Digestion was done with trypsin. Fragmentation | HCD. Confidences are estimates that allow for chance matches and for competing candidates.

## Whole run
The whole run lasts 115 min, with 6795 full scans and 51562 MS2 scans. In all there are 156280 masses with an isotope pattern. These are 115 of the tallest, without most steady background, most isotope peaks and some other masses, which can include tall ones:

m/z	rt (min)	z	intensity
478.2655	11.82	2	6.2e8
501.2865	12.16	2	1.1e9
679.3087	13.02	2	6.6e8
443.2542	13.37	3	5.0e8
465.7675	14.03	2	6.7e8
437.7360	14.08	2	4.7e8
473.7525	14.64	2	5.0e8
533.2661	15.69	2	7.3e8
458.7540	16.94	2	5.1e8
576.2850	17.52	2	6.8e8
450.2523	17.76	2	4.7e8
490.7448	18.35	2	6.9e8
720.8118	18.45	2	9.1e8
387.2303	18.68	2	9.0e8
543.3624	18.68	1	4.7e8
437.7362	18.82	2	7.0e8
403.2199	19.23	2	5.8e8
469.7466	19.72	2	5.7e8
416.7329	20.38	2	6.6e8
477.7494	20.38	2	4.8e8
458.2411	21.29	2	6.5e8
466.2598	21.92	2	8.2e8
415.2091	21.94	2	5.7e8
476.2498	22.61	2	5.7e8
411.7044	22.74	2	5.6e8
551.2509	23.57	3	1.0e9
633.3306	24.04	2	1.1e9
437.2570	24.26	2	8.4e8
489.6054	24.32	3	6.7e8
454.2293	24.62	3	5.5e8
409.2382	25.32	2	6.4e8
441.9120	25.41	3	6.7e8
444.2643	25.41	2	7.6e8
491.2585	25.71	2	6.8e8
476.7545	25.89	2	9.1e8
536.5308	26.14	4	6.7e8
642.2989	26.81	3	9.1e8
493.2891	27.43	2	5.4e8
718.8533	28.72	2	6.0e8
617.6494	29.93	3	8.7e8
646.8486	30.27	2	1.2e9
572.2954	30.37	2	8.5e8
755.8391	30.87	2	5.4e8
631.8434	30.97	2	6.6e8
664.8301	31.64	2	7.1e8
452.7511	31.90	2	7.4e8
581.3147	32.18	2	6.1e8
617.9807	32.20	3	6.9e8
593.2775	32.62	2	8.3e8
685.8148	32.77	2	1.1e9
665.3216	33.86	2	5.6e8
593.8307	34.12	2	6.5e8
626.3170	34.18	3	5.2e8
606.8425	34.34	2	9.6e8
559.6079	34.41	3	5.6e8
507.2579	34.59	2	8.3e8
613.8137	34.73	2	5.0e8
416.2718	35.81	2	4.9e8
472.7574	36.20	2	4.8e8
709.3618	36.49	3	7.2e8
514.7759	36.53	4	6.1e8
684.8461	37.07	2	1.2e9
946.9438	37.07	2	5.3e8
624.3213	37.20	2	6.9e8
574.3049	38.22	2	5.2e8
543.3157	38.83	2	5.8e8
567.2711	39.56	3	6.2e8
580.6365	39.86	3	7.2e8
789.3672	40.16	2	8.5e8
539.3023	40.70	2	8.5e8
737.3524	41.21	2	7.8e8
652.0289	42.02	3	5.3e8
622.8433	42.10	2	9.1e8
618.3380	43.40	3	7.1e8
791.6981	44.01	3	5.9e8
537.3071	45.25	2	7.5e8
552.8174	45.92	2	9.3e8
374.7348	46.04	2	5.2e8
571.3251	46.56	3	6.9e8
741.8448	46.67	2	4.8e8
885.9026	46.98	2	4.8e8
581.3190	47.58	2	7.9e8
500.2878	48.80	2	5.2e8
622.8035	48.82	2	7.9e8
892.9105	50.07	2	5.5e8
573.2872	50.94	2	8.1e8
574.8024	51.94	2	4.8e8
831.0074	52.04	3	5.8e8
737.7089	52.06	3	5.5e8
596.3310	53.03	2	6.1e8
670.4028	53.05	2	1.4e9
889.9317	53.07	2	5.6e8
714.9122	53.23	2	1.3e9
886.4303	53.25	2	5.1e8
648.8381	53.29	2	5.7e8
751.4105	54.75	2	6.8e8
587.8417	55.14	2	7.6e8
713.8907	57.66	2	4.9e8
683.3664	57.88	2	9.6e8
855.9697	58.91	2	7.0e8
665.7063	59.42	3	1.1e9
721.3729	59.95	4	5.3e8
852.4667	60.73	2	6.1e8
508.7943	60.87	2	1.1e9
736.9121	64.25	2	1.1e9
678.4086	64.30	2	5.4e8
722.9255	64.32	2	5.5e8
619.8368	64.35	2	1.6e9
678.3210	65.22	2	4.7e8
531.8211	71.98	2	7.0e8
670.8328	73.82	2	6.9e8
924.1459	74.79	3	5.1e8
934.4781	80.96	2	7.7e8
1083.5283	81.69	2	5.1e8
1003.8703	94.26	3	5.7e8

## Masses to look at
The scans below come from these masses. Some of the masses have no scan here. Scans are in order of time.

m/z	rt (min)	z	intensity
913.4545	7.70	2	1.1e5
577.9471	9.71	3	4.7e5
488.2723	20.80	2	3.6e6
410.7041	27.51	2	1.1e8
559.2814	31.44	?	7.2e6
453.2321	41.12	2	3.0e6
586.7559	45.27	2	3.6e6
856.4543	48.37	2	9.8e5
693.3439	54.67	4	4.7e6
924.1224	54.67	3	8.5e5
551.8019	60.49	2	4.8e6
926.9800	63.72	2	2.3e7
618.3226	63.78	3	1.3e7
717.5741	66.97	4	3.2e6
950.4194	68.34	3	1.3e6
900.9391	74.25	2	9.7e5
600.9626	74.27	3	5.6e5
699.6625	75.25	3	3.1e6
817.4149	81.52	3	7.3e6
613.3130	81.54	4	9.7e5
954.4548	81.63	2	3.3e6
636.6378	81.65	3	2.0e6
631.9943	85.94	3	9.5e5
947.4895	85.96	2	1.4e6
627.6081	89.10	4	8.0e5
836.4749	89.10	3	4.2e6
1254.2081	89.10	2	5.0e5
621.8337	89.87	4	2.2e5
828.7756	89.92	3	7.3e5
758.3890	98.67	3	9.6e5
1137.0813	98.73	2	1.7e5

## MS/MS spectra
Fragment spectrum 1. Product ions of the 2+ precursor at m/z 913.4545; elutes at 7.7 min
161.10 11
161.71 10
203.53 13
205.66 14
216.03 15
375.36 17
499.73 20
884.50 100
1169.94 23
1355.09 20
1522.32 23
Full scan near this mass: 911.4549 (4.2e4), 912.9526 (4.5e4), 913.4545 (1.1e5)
Assignments: -
Suggested sequence: unknown

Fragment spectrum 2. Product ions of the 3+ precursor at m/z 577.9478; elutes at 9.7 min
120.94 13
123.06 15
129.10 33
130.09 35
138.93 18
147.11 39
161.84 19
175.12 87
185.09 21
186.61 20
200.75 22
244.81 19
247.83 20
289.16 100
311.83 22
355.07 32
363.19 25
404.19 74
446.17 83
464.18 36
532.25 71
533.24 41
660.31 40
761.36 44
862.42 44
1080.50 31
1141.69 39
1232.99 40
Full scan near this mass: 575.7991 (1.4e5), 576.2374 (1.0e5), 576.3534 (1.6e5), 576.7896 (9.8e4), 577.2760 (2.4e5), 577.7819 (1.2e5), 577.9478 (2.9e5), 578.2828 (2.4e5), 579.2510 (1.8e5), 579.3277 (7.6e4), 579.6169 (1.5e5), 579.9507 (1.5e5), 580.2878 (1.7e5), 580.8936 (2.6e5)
Assignments: y1+ (175.12), y3+ (289.16), y4+ (404.19), y5+ (532.25), y6+ (660.31), y7+ (761.36)
Suggested sequence: GTGHLTTTTTTQQN[Deamidated]GGR
Chance of being right: 90%

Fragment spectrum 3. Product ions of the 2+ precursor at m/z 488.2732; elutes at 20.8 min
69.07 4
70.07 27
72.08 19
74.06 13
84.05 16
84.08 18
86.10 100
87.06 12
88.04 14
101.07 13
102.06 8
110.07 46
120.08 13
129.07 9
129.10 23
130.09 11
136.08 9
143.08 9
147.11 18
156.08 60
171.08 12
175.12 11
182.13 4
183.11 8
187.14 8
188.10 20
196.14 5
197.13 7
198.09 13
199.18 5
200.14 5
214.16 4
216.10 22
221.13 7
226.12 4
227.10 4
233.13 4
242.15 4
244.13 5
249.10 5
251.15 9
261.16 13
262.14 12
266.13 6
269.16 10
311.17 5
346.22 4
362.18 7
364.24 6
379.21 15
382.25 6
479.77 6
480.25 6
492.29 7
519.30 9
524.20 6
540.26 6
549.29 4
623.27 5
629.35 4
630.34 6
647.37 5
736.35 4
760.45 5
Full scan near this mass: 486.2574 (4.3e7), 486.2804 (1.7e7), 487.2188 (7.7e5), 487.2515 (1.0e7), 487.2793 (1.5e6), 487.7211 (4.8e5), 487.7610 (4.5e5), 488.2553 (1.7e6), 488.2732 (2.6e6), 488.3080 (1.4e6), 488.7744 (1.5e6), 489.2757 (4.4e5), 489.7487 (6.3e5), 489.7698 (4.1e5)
Assignments: y1+ (156.08), y2+ (269.16), y3+ (382.25), y4+ (519.30), y5+ (647.37), y6+ (760.45), b2+ (216.10), y2-H2O+ (251.15), y3-H2O+ (364.24), y5-NH3+ (630.34), b2-H2O+ (198.09), b3-H2O+ (311.17), a1+ (87.06), a2+ (188.10), parent-NH3++ (479.77), IQ-CO internal (214.16), IQ internal (242.15), QH internal (266.13), IQH internal (379.21), IQHL internal (492.29), immonium T (74.06), immonium Q-NH3 (84.05), immonium L/I (86.10), immonium Q (101.07), immonium H (110.07)
Suggested sequence: NTIQHLIH
Chance of being right: 99%

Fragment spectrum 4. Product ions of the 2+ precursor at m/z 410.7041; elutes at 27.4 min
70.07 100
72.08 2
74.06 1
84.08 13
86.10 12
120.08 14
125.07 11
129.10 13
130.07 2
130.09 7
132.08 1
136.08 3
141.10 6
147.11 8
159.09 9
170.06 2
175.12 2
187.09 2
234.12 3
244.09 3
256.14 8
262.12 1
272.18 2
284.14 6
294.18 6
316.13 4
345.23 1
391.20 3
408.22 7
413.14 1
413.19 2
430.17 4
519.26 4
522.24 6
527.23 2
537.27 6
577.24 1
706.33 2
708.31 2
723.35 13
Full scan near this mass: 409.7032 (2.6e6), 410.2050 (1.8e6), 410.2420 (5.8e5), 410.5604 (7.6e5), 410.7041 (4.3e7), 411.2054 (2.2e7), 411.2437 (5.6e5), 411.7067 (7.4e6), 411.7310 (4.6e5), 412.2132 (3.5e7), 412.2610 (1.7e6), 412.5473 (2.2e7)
Assignments: y1+ (147.11), y2+ (294.18), y6+ (723.35), b4+ (430.17), b5+ (527.23), y1-H2O+ (129.10), y1-NH3+ (130.09), y6-NH3+ (706.33), a2+ (141.10), immonium P (70.07), immonium T (74.06), immonium K-NH3 (84.08), immonium F (120.08)
Suggested sequence: PATC[Carbamidomethyl]PFK
Chance of being right: 70%

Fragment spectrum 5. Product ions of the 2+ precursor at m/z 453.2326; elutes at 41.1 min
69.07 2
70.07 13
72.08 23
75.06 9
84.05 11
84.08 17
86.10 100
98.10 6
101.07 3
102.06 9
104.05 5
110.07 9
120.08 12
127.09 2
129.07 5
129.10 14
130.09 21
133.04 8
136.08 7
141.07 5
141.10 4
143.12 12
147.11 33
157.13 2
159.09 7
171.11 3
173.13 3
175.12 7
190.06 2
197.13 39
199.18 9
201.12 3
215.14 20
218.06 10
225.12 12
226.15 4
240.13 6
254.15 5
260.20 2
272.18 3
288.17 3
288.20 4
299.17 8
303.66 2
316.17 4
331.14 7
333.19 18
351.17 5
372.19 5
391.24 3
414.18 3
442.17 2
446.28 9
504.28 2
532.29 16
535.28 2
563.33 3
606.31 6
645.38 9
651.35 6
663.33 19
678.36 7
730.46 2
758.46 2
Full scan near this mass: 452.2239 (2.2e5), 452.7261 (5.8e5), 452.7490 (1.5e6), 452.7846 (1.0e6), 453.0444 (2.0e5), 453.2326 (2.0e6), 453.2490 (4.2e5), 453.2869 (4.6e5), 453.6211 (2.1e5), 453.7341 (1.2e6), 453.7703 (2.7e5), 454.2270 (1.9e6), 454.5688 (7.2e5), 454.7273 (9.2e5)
Assignments: y1+ (147.11), y2+ (333.19), y3+ (446.28), y4++ (303.66), y5+ (663.33), y1-H2O+ (129.10), y1-NH3+ (130.09), y2-NH3+ (316.17), b2-H2O+ (225.12), b4-H2O+ (442.17), a1+ (102.06), a2+ (215.14), LG-CO internal (143.12), LG internal (171.11), GC[Carbamidomethyl]-CO internal (190.06), GC[Carbamidomethyl] internal (218.06), LGC[Carbamidomethyl] internal (331.14), immonium E-H2O (84.05), immonium K-NH3 (84.08), immonium L/I (86.10), immonium C(cam) (133.04), immonium W (159.09)
Suggested sequence: ELGC[Carbamidomethyl]LWK
Chance of being right: 99%

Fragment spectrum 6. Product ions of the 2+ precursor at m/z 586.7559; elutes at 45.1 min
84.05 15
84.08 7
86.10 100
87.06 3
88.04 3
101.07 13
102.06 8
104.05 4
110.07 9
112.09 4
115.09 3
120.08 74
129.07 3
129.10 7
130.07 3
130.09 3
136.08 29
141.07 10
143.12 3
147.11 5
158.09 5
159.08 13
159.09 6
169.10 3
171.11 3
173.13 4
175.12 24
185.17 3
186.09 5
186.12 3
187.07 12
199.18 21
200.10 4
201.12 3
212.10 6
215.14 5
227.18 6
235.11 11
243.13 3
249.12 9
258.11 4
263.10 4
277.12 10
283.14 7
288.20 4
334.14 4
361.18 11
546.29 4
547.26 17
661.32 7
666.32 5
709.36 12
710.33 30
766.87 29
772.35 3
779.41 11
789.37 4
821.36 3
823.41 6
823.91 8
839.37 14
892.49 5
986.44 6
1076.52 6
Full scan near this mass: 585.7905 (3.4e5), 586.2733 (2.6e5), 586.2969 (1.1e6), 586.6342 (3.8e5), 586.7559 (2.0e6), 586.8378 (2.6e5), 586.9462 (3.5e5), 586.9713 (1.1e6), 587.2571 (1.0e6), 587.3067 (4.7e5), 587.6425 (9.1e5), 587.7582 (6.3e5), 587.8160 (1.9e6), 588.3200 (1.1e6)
Assignments: y1+ (175.12), y3+ (361.18), y4+ (547.26), y5+ (710.33), y6+ (839.37), y7+ (986.44), b2+ (187.07), b3+ (334.14), y1-NH3+ (158.09), y6-H2O+ (821.36), a2+ (159.08), immonium E-H2O (84.05), immonium D (88.04), immonium E (102.06), immonium R-NH3 (112.09), immonium F (120.08), immonium Y (136.08), immonium W (159.09)
Suggested sequence: ADFEYWGER
Chance of being right: 99%

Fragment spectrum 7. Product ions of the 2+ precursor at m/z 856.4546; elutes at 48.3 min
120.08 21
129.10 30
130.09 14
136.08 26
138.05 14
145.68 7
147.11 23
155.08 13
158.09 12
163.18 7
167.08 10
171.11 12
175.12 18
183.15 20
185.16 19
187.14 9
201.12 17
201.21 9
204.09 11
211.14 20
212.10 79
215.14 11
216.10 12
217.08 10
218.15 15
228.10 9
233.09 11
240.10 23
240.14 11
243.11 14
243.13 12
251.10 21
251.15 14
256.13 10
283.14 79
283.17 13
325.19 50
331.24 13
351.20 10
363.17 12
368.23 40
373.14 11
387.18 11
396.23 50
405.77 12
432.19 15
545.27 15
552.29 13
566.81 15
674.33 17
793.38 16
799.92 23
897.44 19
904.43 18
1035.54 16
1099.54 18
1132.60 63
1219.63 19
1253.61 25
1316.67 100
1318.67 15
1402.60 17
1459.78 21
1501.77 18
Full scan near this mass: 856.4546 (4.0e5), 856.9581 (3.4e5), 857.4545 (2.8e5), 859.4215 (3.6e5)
Assignments: y1+ (147.11), y2+ (218.15), y3+ (331.24), y9+ (1035.54), y10+ (1132.60), y10++ (566.81), y11+ (1219.63), y12+ (1316.67), y14+ (1501.77), y15++ (799.92), b2+ (211.14), b3+ (325.19), b4+ (396.23), b9+ (897.44), b12+ (1253.61), y1-H2O+ (129.10), y1-NH3+ (130.09), y2-NH3+ (201.12), a2+ (183.15), a4+ (368.23), PG internal (155.08), PN internal (212.10), IE internal (243.13), APS internal (256.13), PNA internal (283.14), PGYNI internal (545.27), immonium Y (136.08)
Suggested sequence: LPNAPSPGYNIEQLAK
Chance of being right: 99%

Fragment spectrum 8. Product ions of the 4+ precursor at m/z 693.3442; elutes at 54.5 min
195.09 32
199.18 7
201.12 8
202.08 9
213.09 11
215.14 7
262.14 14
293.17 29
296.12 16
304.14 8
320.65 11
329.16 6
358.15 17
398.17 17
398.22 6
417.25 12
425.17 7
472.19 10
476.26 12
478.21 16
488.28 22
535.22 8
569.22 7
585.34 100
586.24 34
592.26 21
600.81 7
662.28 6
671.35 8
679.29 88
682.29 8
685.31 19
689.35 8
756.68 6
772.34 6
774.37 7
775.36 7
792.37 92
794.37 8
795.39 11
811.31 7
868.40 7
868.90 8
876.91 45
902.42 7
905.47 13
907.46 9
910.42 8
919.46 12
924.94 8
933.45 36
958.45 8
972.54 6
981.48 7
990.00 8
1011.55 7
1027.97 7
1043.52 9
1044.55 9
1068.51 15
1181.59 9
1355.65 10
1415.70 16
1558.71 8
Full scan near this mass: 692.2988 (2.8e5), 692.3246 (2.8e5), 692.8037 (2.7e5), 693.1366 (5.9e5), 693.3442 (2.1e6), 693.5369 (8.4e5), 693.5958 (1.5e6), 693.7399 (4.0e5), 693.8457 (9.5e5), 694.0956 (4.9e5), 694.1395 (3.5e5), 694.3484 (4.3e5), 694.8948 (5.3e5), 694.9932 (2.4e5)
Assignments: y2+ (262.14), y4+ (478.21), y5+ (592.26), y6+ (679.29), y7+ (792.37), y8+ (905.47), y13+ (1415.70), y19++ (1043.52), b2+ (195.09), b3+ (358.15), b4+ (472.19), b5+ (586.24), b6+ (685.31), b7+ (772.34), b9+ (958.45), b12+ (1355.65), b16++ (876.91), b17++ (933.45), b18++ (990.00), y7-H2O+ (774.37), b5-NH3+ (569.22), b16-NH3++ (868.40), b17-NH3++ (924.94), b18-NH3++ (981.48), b22-H2O++ (1181.59), LS internal (201.12), SN internal (202.08), PNAD internal (398.17), IFH internal (398.22), b16-NH3++ isotope (868.90)
Suggested sequence: GHYNNVSSVIFHPNADLILSNSEDK
Chance of being right: 99%

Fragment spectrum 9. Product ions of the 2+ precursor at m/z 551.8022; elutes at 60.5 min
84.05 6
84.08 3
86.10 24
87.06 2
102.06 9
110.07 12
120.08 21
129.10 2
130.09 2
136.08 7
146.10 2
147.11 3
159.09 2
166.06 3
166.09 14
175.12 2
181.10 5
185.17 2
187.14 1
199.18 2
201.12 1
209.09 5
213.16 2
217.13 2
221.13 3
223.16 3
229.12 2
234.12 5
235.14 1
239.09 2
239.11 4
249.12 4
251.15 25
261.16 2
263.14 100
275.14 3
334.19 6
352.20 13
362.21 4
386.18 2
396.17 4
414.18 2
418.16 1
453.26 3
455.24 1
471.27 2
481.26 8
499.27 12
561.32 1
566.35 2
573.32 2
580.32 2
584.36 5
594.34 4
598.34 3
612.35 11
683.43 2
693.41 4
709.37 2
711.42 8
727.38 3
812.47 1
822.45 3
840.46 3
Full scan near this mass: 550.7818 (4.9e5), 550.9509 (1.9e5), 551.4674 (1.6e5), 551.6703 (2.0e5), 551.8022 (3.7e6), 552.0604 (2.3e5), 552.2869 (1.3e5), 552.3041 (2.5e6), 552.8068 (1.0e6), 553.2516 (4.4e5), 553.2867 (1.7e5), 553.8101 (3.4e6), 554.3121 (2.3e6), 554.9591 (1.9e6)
Assignments: y1+ (166.09), y2+ (263.14), b2+ (251.15), b3+ (352.20), b4+ (499.27), b5+ (612.35), b6+ (711.42), b7+ (840.46), b3-H2O+ (334.19), b4-H2O+ (481.26), b5-H2O+ (594.34), b6-H2O+ (693.41), b7-H2O+ (822.45), a2+ (223.16), a4+ (471.27), a5+ (584.36), a7+ (812.47), IV-CO internal (185.17), VE-CO internal (201.12), IV internal (213.16), TF-CO internal (221.13), VE internal (229.12), HT internal (239.11), TF internal (249.12), FI internal (261.16), TFI internal (362.21), HTF internal (386.18), immonium E-H2O (84.05), immonium L/I (86.10), immonium E (102.06), immonium H (110.07), immonium F (120.08)
Suggested sequence: LHTFIVEPF
Chance of being right: 99%

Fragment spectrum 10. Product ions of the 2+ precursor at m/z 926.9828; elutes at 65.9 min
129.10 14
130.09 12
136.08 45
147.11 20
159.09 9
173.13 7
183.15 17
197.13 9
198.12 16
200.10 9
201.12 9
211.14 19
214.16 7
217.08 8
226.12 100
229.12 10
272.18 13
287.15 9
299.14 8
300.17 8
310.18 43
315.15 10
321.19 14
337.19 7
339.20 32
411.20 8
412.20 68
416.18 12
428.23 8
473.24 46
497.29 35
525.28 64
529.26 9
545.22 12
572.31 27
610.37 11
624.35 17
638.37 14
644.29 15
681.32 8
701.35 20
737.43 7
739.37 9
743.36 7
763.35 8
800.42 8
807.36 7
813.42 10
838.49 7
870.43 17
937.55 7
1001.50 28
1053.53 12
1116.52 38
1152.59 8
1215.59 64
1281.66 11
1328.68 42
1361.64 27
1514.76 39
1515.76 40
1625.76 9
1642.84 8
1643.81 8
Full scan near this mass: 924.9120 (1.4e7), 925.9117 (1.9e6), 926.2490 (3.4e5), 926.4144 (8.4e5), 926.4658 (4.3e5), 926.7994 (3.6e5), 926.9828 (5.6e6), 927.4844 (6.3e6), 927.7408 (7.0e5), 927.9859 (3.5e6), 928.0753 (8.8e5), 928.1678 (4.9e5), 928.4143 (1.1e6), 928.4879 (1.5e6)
Assignments: y1+ (147.11), y2+ (310.18), y3+ (473.24), y4+ (572.31), y5+ (701.35), y6+ (800.42), y8+ (1001.50), y9+ (1116.52), y10+ (1215.59), y11+ (1328.68), y12+ (1514.76), y14++ (870.43), b2+ (211.14), b3+ (339.20), b4+ (525.28), b5+ (638.37), b6+ (737.43), b9+ (1053.53), b11+ (1281.66), y1-H2O+ (129.10), y1-NH3+ (130.09), b3-H2O+ (321.19), a2+ (183.15), a4+ (497.29), a5+ (610.37), PQ-CO internal (198.12), VE-CO internal (201.12), PQ internal (226.12), VE internal (229.12), WI-CO internal (272.18), QW-CO internal (287.15), WI internal (300.17), QW internal (315.15), PQW internal (412.20), VDSN internal (416.18), QWI internal (428.23), PQWIV internal (624.35), immonium Y (136.08), immonium W (159.09), y12+ isotope (1515.76)
Suggested sequence: IPQWIVDSNVEVYYK
Chance of being right: 99%

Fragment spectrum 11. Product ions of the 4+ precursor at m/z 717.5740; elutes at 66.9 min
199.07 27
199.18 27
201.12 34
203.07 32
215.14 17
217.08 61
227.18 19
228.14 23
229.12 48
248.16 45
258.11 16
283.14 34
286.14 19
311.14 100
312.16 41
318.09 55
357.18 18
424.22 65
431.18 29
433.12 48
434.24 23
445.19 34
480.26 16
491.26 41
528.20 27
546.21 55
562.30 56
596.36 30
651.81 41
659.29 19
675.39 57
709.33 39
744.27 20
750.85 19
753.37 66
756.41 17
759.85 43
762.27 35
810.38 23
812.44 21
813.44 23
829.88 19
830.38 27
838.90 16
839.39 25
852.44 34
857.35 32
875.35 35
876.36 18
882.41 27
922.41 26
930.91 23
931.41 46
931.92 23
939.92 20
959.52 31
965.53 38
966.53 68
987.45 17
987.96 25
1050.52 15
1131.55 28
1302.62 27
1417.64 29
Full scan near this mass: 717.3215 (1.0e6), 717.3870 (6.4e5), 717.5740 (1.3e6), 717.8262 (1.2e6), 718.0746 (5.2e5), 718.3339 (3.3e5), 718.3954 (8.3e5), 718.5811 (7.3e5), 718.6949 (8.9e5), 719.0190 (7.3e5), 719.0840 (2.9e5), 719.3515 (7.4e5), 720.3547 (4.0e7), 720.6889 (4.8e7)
Assignments: y2+ (248.16), y3+ (434.24), y4+ (491.26), y5+ (562.30), y6+ (675.39), y7+ (812.44), y8+ (959.52), y8++ (480.26), y10+ (1131.55), y12+ (1302.62), y12++ (651.81), y13+ (1417.64), y13++ (709.33), y14++ (759.85), y15++ (810.38), y16++ (838.90), y17++ (882.41), y18++ (939.92), b2+ (217.08), b4+ (445.19), b7+ (762.27), b8+ (875.35), y14-H2O++ (750.85), y16-H2O++ (829.88), y16-NH3++ (830.38), y18-H2O++ (930.91), y18-NH3++ (931.41), y19-H2O++ (987.45), y19-NH3++ (987.96), b2-H2O+ (199.07), b3-H2O+ (312.16), b7-H2O+ (744.27), b8-H2O+ (857.35), LL-CO internal (199.18), LD-CO internal (201.12), DS internal (203.07), TL internal (215.14), LL internal (227.18), LD internal (229.12), DSD internal (318.09), LDSD internal (431.18), DSDD internal (433.12), y7+ isotope (813.44)
Suggested sequence: DTLDSDDLLDSGTTDGNGDFHLAGWTK isolated at M+1
Chance of being right: 99%

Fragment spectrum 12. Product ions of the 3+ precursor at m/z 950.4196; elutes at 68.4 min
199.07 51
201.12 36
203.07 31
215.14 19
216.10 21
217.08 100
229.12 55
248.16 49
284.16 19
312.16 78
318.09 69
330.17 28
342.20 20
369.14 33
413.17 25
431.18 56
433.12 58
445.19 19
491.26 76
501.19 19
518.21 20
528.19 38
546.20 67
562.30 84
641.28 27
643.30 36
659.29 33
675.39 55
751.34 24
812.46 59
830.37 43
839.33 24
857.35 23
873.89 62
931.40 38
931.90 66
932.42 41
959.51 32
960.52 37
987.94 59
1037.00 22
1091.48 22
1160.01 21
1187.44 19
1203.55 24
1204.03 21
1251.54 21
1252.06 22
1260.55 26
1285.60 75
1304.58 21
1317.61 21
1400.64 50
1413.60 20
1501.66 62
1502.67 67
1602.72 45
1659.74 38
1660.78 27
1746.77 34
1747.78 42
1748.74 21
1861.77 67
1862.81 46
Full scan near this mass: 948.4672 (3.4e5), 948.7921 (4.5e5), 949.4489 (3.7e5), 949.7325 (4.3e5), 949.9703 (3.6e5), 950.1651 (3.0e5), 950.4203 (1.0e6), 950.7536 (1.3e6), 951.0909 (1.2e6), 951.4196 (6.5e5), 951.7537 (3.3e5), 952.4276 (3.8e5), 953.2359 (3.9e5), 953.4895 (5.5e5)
Assignments: y2+ (248.16), y4+ (491.26), y5+ (562.30), y6+ (675.39), y7+ (812.46), y8+ (959.51), y12+ (1285.60), y12++ (643.30), y13+ (1400.64), y14+ (1501.66), y14++ (751.34), y15+ (1602.72), y16+ (1659.74), y16++ (830.37), y17+ (1746.77), y17++ (873.89), y18++ (931.40), y19++ (987.94), y24++ (1260.55), b2+ (217.08), b3+ (330.17), b4+ (445.19), y24-H2O++ (1251.54), b2-H2O+ (199.07), b3-H2O+ (312.16), b8-H2O+ (857.35), LD-CO internal (201.12), DS internal (203.07), TL internal (215.14), LD internal (229.12), DSD internal (318.09), DLL internal (342.20), LDSD internal (431.18), DSDD internal (433.12), y18++ isotope (931.90), y8+ isotope (960.52), y14+ isotope (1502.67), y17+ isotope (1747.78)
Suggested sequence: DTLDSDDLLDSGTTDGN[Ammonia-loss]GDFHLAGWTK
Chance of being right: 70%

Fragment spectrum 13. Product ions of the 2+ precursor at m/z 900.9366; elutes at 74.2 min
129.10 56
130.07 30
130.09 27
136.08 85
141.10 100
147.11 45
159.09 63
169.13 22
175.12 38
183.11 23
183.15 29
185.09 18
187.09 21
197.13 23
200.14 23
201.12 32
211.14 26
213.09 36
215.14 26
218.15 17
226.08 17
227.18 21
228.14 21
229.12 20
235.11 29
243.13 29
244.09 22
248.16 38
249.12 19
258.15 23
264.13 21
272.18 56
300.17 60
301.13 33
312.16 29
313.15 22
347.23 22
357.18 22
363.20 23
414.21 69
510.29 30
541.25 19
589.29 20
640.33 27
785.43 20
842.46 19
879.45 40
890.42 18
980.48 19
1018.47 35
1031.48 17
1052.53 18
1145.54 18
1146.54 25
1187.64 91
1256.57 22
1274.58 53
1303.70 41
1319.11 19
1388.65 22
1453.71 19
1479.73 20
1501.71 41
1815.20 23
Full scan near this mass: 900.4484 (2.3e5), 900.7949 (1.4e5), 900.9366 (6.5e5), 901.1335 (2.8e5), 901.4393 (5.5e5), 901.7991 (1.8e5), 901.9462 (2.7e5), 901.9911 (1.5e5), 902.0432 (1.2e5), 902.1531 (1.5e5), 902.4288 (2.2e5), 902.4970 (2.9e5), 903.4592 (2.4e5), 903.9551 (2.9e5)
Assignments: y1+ (147.11), y2+ (248.16), y3+ (347.23), y4+ (510.29), y6+ (785.43), y8+ (1031.48), y9+ (1145.54), y10+ (1274.58), y12+ (1501.71), b2+ (300.17), b3+ (414.21), y1-H2O+ (129.10), y1-NH3+ (130.09), y10-H2O+ (1256.57), a2+ (272.18), NLE internal (357.18), immonium Y (136.08), immonium W (159.09), y9+ isotope (1146.54)
Suggested sequence: IWNLENDMFQYVTK
Chance of being right: 99%

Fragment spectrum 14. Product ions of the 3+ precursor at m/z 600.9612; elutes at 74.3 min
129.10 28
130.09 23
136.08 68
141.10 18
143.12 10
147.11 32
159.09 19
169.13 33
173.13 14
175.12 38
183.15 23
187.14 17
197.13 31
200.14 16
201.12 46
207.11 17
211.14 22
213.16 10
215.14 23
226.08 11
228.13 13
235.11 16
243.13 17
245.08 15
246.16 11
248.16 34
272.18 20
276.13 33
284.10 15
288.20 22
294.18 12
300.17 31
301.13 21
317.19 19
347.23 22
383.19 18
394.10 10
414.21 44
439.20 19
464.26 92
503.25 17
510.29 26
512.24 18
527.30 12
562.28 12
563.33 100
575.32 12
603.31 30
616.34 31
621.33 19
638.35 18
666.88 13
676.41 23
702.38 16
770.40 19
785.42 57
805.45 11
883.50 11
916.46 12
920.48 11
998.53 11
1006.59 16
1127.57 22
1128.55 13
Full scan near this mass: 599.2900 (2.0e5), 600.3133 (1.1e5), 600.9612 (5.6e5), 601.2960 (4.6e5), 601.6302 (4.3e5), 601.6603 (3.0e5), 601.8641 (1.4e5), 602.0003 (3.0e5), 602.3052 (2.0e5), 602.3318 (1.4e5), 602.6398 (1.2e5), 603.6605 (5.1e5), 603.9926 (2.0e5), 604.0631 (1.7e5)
The same neutral mass as scan 13, in a different charge state and at about the same time. The peaks in common include that scan's b2+, b3+, y1+, y2+, y3+, y4+ and y6+.
Assignments: y1+ (147.11), y2+ (248.16), y3+ (347.23), y4+ (510.29), y5+ (638.35), y6+ (785.42), y7+ (916.46), b2+ (300.17), b3+ (414.21), b4+ (527.30), y1-H2O+ (129.10), y1-NH3+ (130.09), y5-NH3+ (621.33), a2+ (272.18), FQY internal (439.20), immonium Y (136.08), immonium W (159.09)
Suggested sequence: IWNLENDMFQYVTK
Chance of being right: 99%
Further peaks fit a co-eluting peptide: LPIYEPGLDEIVFAAR (3+), giving y1+ (175.12), b2+ (211.14), y2+ (246.16), y3+ (317.19), y4+ (464.26), y5+ (563.33), b5+ (616.34), y6+ (676.41), b7+ (770.40), b8+ (883.50), y8+ (920.48), b9+ (998.53)

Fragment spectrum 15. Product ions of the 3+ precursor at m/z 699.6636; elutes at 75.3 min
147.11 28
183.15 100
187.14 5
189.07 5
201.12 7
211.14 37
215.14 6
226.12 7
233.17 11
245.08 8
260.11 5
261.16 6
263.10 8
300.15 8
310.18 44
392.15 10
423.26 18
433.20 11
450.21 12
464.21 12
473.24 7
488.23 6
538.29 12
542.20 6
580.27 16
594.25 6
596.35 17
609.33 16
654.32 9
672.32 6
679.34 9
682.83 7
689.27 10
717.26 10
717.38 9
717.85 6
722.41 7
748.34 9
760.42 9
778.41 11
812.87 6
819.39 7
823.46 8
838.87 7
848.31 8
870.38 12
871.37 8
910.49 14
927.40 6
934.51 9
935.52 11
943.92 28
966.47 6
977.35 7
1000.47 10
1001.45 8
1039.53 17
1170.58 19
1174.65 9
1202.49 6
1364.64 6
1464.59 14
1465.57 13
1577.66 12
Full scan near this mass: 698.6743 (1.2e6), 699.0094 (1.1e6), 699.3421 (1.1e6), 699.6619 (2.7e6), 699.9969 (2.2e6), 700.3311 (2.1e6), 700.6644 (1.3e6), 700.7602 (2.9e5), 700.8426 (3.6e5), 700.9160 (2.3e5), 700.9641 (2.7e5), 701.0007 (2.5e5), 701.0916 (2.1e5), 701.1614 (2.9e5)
Assignments: y1+ (147.11), y2+ (310.18), y3+ (423.26), y4+ (538.29), y5+ (609.33), y6+ (722.41), y7+ (823.46), y8+ (910.49), y9+ (1039.53), y10+ (1170.58), y11++ (654.32), y12+ (1364.64), y12++ (682.83), y13++ (748.34), y14++ (812.87), y15++ (870.38), y16++ (943.92), y17++ (1000.47), b2+ (211.14), b4+ (473.24), b8+ (927.40), b8++ (464.21), b10++ (594.25), a2+ (183.15), TL-CO internal (187.14), MG internal (189.07), TL internal (215.14), LF-CO internal (233.17), DE internal (245.08), LF internal (261.16), FD internal (263.10), LAD internal (300.15), FDE internal (392.15)
Suggested sequence: PLFDEMGHMESTLADIYK
Chance of being right: 99%

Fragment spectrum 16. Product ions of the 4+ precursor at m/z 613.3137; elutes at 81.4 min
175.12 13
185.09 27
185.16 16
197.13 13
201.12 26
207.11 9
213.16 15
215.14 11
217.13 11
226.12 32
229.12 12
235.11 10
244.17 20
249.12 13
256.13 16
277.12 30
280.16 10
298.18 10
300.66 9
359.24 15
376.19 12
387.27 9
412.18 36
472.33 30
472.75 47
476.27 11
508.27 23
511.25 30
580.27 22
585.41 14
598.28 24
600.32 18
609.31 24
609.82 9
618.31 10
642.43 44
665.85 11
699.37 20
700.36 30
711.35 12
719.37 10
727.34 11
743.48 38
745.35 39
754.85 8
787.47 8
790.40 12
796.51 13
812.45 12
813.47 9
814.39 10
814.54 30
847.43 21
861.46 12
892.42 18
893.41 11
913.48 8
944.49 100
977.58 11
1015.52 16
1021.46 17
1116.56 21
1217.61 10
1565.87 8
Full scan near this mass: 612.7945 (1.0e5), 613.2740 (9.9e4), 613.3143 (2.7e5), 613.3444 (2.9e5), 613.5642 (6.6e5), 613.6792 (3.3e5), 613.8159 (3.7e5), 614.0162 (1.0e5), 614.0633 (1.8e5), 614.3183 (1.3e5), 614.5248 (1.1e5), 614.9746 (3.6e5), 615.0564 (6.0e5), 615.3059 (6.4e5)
Assignments: y4+ (476.27), y6+ (700.36), y7+ (847.43), y8+ (944.49), y8++ (472.75), y9+ (1015.52), y9++ (508.27), y10+ (1116.56), y11+ (1217.61), y11++ (609.31), y12++ (665.85), b2+ (226.12), b4+ (412.18), b5+ (511.25), b6+ (598.28), b7+ (745.35), b8+ (892.42), b9+ (1021.46), b6-H2O+ (580.27), b7-H2O+ (727.34), VL-CO internal (185.16), LT-H2O internal (197.13), LS internal (201.12), SF-CO internal (207.11), VL internal (213.16), LT internal (215.14), EV internal (229.12), SF internal (235.11), FE-CO internal (249.12), FE internal (277.12), FEV internal (376.19), PFSHEL internal (711.35)
Suggested sequence: PQGEVSFFEVLTTAPFSHELSK
Chance of being right: 99%
Further peaks fit a co-eluting peptide: VGLTNYAAAYATGLLLAR (3+), giving y1+ (175.12), y3+ (359.24), y4+ (472.33), y5+ (585.41), y6+ (642.43), b7+ (719.37), y7+ (743.48), b8+ (790.40), y9+ (977.58)

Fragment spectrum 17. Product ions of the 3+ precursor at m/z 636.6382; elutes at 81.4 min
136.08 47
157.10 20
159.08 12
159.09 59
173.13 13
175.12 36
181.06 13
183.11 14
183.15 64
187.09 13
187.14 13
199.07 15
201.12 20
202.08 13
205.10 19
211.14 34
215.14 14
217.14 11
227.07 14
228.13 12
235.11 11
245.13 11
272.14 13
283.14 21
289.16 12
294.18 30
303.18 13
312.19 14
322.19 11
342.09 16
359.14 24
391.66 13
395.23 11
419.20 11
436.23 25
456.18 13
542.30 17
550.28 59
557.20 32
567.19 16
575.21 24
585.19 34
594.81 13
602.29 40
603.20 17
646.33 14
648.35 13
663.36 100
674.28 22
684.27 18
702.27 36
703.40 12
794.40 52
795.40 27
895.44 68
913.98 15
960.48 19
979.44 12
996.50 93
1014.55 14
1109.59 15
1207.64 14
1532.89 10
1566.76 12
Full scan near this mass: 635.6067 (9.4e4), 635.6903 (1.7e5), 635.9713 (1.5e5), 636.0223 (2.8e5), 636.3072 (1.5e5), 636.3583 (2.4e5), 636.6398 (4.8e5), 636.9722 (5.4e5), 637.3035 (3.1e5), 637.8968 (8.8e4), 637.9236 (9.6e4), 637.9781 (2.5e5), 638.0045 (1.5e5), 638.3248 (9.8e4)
Assignments: y1+ (175.12), y2+ (289.16), y3+ (436.23), y4+ (550.28), y5+ (663.36), y6+ (794.40), y7+ (895.44), y8+ (996.50), y9+ (1109.59), b5+ (603.20), b6+ (702.27), y2-NH3+ (272.14), y3-NH3+ (419.20), y5-NH3+ (646.33), y10-H2O++ (594.81), b2-H2O+ (227.07), b3-H2O+ (342.09), b5-H2O+ (585.19), b6-H2O+ (684.27), a5+ (575.21), a6+ (674.28), PI-CO internal (183.15), IT-CO internal (187.14), PI internal (211.14), IT internal (215.14), ML-CO internal (217.14), LN internal (228.13), ML internal (245.13), PIT-H2O internal (294.18), PIT internal (312.19), DGW internal (359.14), immonium W (159.09)
Suggested sequence: EDDGWVPITTMLNFNR
Chance of being right: 99%

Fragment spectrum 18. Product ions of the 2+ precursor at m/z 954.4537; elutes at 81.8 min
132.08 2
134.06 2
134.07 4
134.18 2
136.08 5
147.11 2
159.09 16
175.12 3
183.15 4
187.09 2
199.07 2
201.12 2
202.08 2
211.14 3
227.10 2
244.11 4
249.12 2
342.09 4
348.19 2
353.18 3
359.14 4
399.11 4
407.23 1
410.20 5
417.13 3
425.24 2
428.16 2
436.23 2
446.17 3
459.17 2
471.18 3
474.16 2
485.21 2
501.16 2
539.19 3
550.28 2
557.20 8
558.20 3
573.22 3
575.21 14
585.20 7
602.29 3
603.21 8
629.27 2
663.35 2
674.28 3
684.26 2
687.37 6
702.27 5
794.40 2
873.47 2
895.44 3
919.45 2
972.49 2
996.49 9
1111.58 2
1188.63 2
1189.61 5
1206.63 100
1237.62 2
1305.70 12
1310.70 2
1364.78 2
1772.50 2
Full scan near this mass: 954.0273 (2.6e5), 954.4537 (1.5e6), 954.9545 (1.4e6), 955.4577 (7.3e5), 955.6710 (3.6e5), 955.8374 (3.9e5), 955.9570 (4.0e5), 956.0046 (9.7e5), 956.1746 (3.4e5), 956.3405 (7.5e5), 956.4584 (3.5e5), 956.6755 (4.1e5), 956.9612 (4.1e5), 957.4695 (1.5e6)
The same neutral mass as scan 17, in a different charge state and at about the same time. The peaks in common include that scan's b6+, y1+, y3+, y4+, y5+, y6+, y7+ and y8+.
Assignments: y1+ (175.12), y3+ (436.23), y4+ (550.28), y5+ (663.35), y6+ (794.40), y7+ (895.44), y8+ (996.49), y10+ (1206.63), y11+ (1305.70), b4+ (417.13), b5+ (603.21), b6+ (702.27), y10-H2O+ (1188.63), y10-NH3+ (1189.61), b3-H2O+ (342.09), b4-H2O+ (399.11), b5-H2O+ (585.20), b6-H2O+ (684.26), a5+ (575.21), a6+ (674.28), PI-CO internal (183.15), PI internal (211.14), GW internal (244.11), DGW internal (359.14), DDGW internal (474.16), immonium W (159.09)
Suggested sequence: EDDGWVPITTMLNFNR
Chance of being right: 99%

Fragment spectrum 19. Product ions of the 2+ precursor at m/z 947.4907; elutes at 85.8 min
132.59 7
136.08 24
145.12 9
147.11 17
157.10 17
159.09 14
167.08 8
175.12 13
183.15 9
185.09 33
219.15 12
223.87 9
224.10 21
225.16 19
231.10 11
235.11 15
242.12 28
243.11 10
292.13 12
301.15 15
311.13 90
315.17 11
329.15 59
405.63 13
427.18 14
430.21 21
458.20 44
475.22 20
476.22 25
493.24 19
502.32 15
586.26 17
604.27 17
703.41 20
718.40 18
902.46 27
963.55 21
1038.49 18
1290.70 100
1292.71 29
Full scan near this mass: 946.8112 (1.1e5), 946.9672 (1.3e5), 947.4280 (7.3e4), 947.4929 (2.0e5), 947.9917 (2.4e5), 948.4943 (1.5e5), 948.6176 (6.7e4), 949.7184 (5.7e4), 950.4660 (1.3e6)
Assignments: y1+ (147.11), y4+ (502.32), y6+ (703.41), y8+ (963.55), y11+ (1290.70), b2+ (185.09), b3+ (242.12), b4+ (329.15), b5+ (476.22), b6+ (604.27), b2-H2O+ (167.08), b3-H2O+ (224.10), b4-H2O+ (311.13), b5-H2O+ (458.20), b6-H2O+ (586.26), a2+ (157.10), a4+ (301.15), TE internal (231.10), SF internal (235.11), GSF internal (292.13), LSN internal (315.17), PTEF internal (475.22)
Suggested sequence: [Delta:H(2)C(2)]-ASGSFQPTEFLSNLLEK
Chance of being right: 90%

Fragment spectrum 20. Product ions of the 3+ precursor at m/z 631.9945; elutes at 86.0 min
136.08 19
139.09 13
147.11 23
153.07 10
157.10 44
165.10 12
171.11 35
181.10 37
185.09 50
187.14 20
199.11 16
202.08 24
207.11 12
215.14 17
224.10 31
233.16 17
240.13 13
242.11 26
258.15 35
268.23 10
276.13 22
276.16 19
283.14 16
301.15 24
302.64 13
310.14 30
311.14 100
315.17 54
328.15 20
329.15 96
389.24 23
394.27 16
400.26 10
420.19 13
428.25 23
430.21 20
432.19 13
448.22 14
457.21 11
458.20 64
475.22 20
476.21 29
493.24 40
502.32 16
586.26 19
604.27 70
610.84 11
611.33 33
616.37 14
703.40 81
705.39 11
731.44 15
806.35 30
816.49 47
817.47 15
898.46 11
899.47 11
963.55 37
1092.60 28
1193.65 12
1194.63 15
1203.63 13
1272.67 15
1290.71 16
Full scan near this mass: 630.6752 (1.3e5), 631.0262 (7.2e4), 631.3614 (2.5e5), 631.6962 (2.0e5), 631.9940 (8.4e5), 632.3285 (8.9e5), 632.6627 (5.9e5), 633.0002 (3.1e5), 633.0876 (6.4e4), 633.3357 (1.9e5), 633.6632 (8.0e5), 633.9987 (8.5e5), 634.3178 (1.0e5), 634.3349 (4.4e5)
Same neutral mass as scan 19, in a different charge state and at about the same time. The peaks in common include that scan's b4+, b5+, b6+, y1+, y4+, y6+, y8+ and y11+.
Assignments: y1+ (147.11), y2+ (276.16), y3+ (389.24), y4+ (502.32), y5+ (616.37), y6+ (703.40), y7+ (816.49), y8+ (963.55), y9+ (1092.60), y10+ (1193.65), y11+ (1290.71), b2+ (185.09), b3+ (242.11), b4+ (329.15), b5+ (476.21), b6+ (604.27), y2-H2O+ (258.15), y11-H2O+ (1272.67), b3-H2O+ (224.10), b4-H2O+ (311.14), b5-H2O+ (458.20), b6-H2O+ (586.26), a2+ (157.10), a4+ (301.15), a5+ (448.22), PT-CO internal (171.11), PT-H2O internal (181.10), PT internal (199.11), SN internal (202.08), FQ internal (276.13), PTE-H2O internal (310.14), LSN internal (315.17), PTE internal (328.15), GSFQ internal (420.19), LSNL internal (428.25), PTEF internal (475.22)
Suggested sequence: [Delta:H(2)C(2)]-ASGSFQPTEFLSNLLEK
Chance of being right: 90%

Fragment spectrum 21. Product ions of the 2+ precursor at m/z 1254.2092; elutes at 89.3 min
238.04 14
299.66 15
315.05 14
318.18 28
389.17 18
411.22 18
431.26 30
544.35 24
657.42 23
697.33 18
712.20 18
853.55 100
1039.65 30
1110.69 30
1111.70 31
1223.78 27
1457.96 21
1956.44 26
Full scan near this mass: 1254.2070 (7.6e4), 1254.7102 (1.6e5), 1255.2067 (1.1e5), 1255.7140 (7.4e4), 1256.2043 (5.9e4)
Assignments: y3+ (318.18), y4+ (431.26), y5+ (544.35), y8+ (853.55), y10+ (1039.65), y11+ (1110.69), y12+ (1223.78), y11+ isotope (1111.70)
Suggested sequence: VELESLLQDEQIASVPVLILGNK
Chance of being right: 90%

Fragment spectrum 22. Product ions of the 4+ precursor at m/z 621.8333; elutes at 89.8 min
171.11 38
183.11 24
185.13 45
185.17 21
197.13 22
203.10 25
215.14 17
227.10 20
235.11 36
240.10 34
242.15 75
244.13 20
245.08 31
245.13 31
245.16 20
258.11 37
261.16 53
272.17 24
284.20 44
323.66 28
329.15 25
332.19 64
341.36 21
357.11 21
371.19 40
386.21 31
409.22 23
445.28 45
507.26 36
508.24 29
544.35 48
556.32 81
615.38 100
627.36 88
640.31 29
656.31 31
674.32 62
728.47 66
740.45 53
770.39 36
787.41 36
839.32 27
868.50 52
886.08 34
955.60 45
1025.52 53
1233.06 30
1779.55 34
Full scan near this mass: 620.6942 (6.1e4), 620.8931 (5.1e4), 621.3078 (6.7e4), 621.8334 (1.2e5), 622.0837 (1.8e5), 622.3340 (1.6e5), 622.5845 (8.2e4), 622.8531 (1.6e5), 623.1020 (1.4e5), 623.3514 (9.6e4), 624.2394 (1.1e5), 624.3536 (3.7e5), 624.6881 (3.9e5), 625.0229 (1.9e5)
Assignments: y2+ (261.16), y3+ (332.19), y4+ (445.28), y5+ (544.35), y6+ (615.38), y7+ (728.47), y10+ (955.60), b2+ (258.11), b3+ (371.19), b6+ (674.32), b7+ (787.41), y2-NH3+ (244.13), b2-H2O+ (240.10), b6-H2O+ (656.31), AVL internal (284.20)
Suggested sequence: QELATMLQEDELQGAVLAVLANK
Chance of being right: 99%

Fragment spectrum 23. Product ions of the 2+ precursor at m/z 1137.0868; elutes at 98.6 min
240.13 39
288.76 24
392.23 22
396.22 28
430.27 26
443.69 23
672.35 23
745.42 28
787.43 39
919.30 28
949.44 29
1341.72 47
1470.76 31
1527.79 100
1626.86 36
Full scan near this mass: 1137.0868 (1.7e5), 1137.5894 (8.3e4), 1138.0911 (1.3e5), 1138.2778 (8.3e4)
Assignments: y4+ (430.27), y7+ (787.43), y12+ (1341.72), y13+ (1470.76), y14+ (1527.79), y15+ (1626.86), b3-H2O+ (240.13)
Suggested sequence: GVTATGC[Carbamidomethyl]VGEDVVQLLEDAIAR
Chance of being right: 90%

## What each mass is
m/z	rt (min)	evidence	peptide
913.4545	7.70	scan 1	unlabelled
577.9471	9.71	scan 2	GTGHLTTTTTTQQN[Deamidated]GGR
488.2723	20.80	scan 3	NTIQHLIH
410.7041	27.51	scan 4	PATC[Carbamidomethyl]PFK (uncertain)
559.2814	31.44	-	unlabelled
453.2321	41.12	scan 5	ELGC[Carbamidomethyl]LWK
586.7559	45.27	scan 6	ADFEYWGER
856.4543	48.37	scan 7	LPNAPSPGYNIEQLAK
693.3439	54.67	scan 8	GHYNNVSSVIFHPNADLILSNSEDK
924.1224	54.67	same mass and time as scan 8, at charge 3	GHYNNVSSVIFHPNADLILSNSEDK
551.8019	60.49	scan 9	LHTFIVEPF
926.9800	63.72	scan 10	IPQWIVDSNVEVYYK
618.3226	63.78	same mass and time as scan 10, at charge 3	IPQWIVDSNVEVYYK
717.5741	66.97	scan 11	DTLDSDDLLDSGTTDGNGDFHLAGWTK isolated at M+1
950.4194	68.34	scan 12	DTLDSDDLLDSGTTDGN[Ammonia-loss]GDFHLAGWTK (uncertain)
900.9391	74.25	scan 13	IWNLENDMFQYVTK
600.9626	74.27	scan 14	IWNLENDMFQYVTK
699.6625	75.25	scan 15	PLFDEMGHMESTLADIYK
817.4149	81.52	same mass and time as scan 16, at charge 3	PQGEVSFFEVLTTAPFSHELSK
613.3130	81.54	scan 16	PQGEVSFFEVLTTAPFSHELSK
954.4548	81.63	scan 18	EDDGWVPITTMLNFNR
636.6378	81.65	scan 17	EDDGWVPITTMLNFNR
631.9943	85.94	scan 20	[Delta:H(2)C(2)]-ASGSFQPTEFLSNLLEK
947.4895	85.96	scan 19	[Delta:H(2)C(2)]-ASGSFQPTEFLSNLLEK
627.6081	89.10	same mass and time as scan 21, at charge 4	VELESLLQDEQIASVPVLILGNK
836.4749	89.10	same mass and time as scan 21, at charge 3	VELESLLQDEQIASVPVLILGNK
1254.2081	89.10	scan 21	VELESLLQDEQIASVPVLILGNK
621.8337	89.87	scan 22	QELATMLQEDELQGAVLAVLANK
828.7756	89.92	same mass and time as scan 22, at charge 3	QELATMLQEDELQGAVLAVLANK
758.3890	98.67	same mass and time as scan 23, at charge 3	GVTATGC[Carbamidomethyl]VGEDVVQLLEDAIAR
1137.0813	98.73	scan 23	GVTATGC[Carbamidomethyl]VGEDVVQLLEDAIAR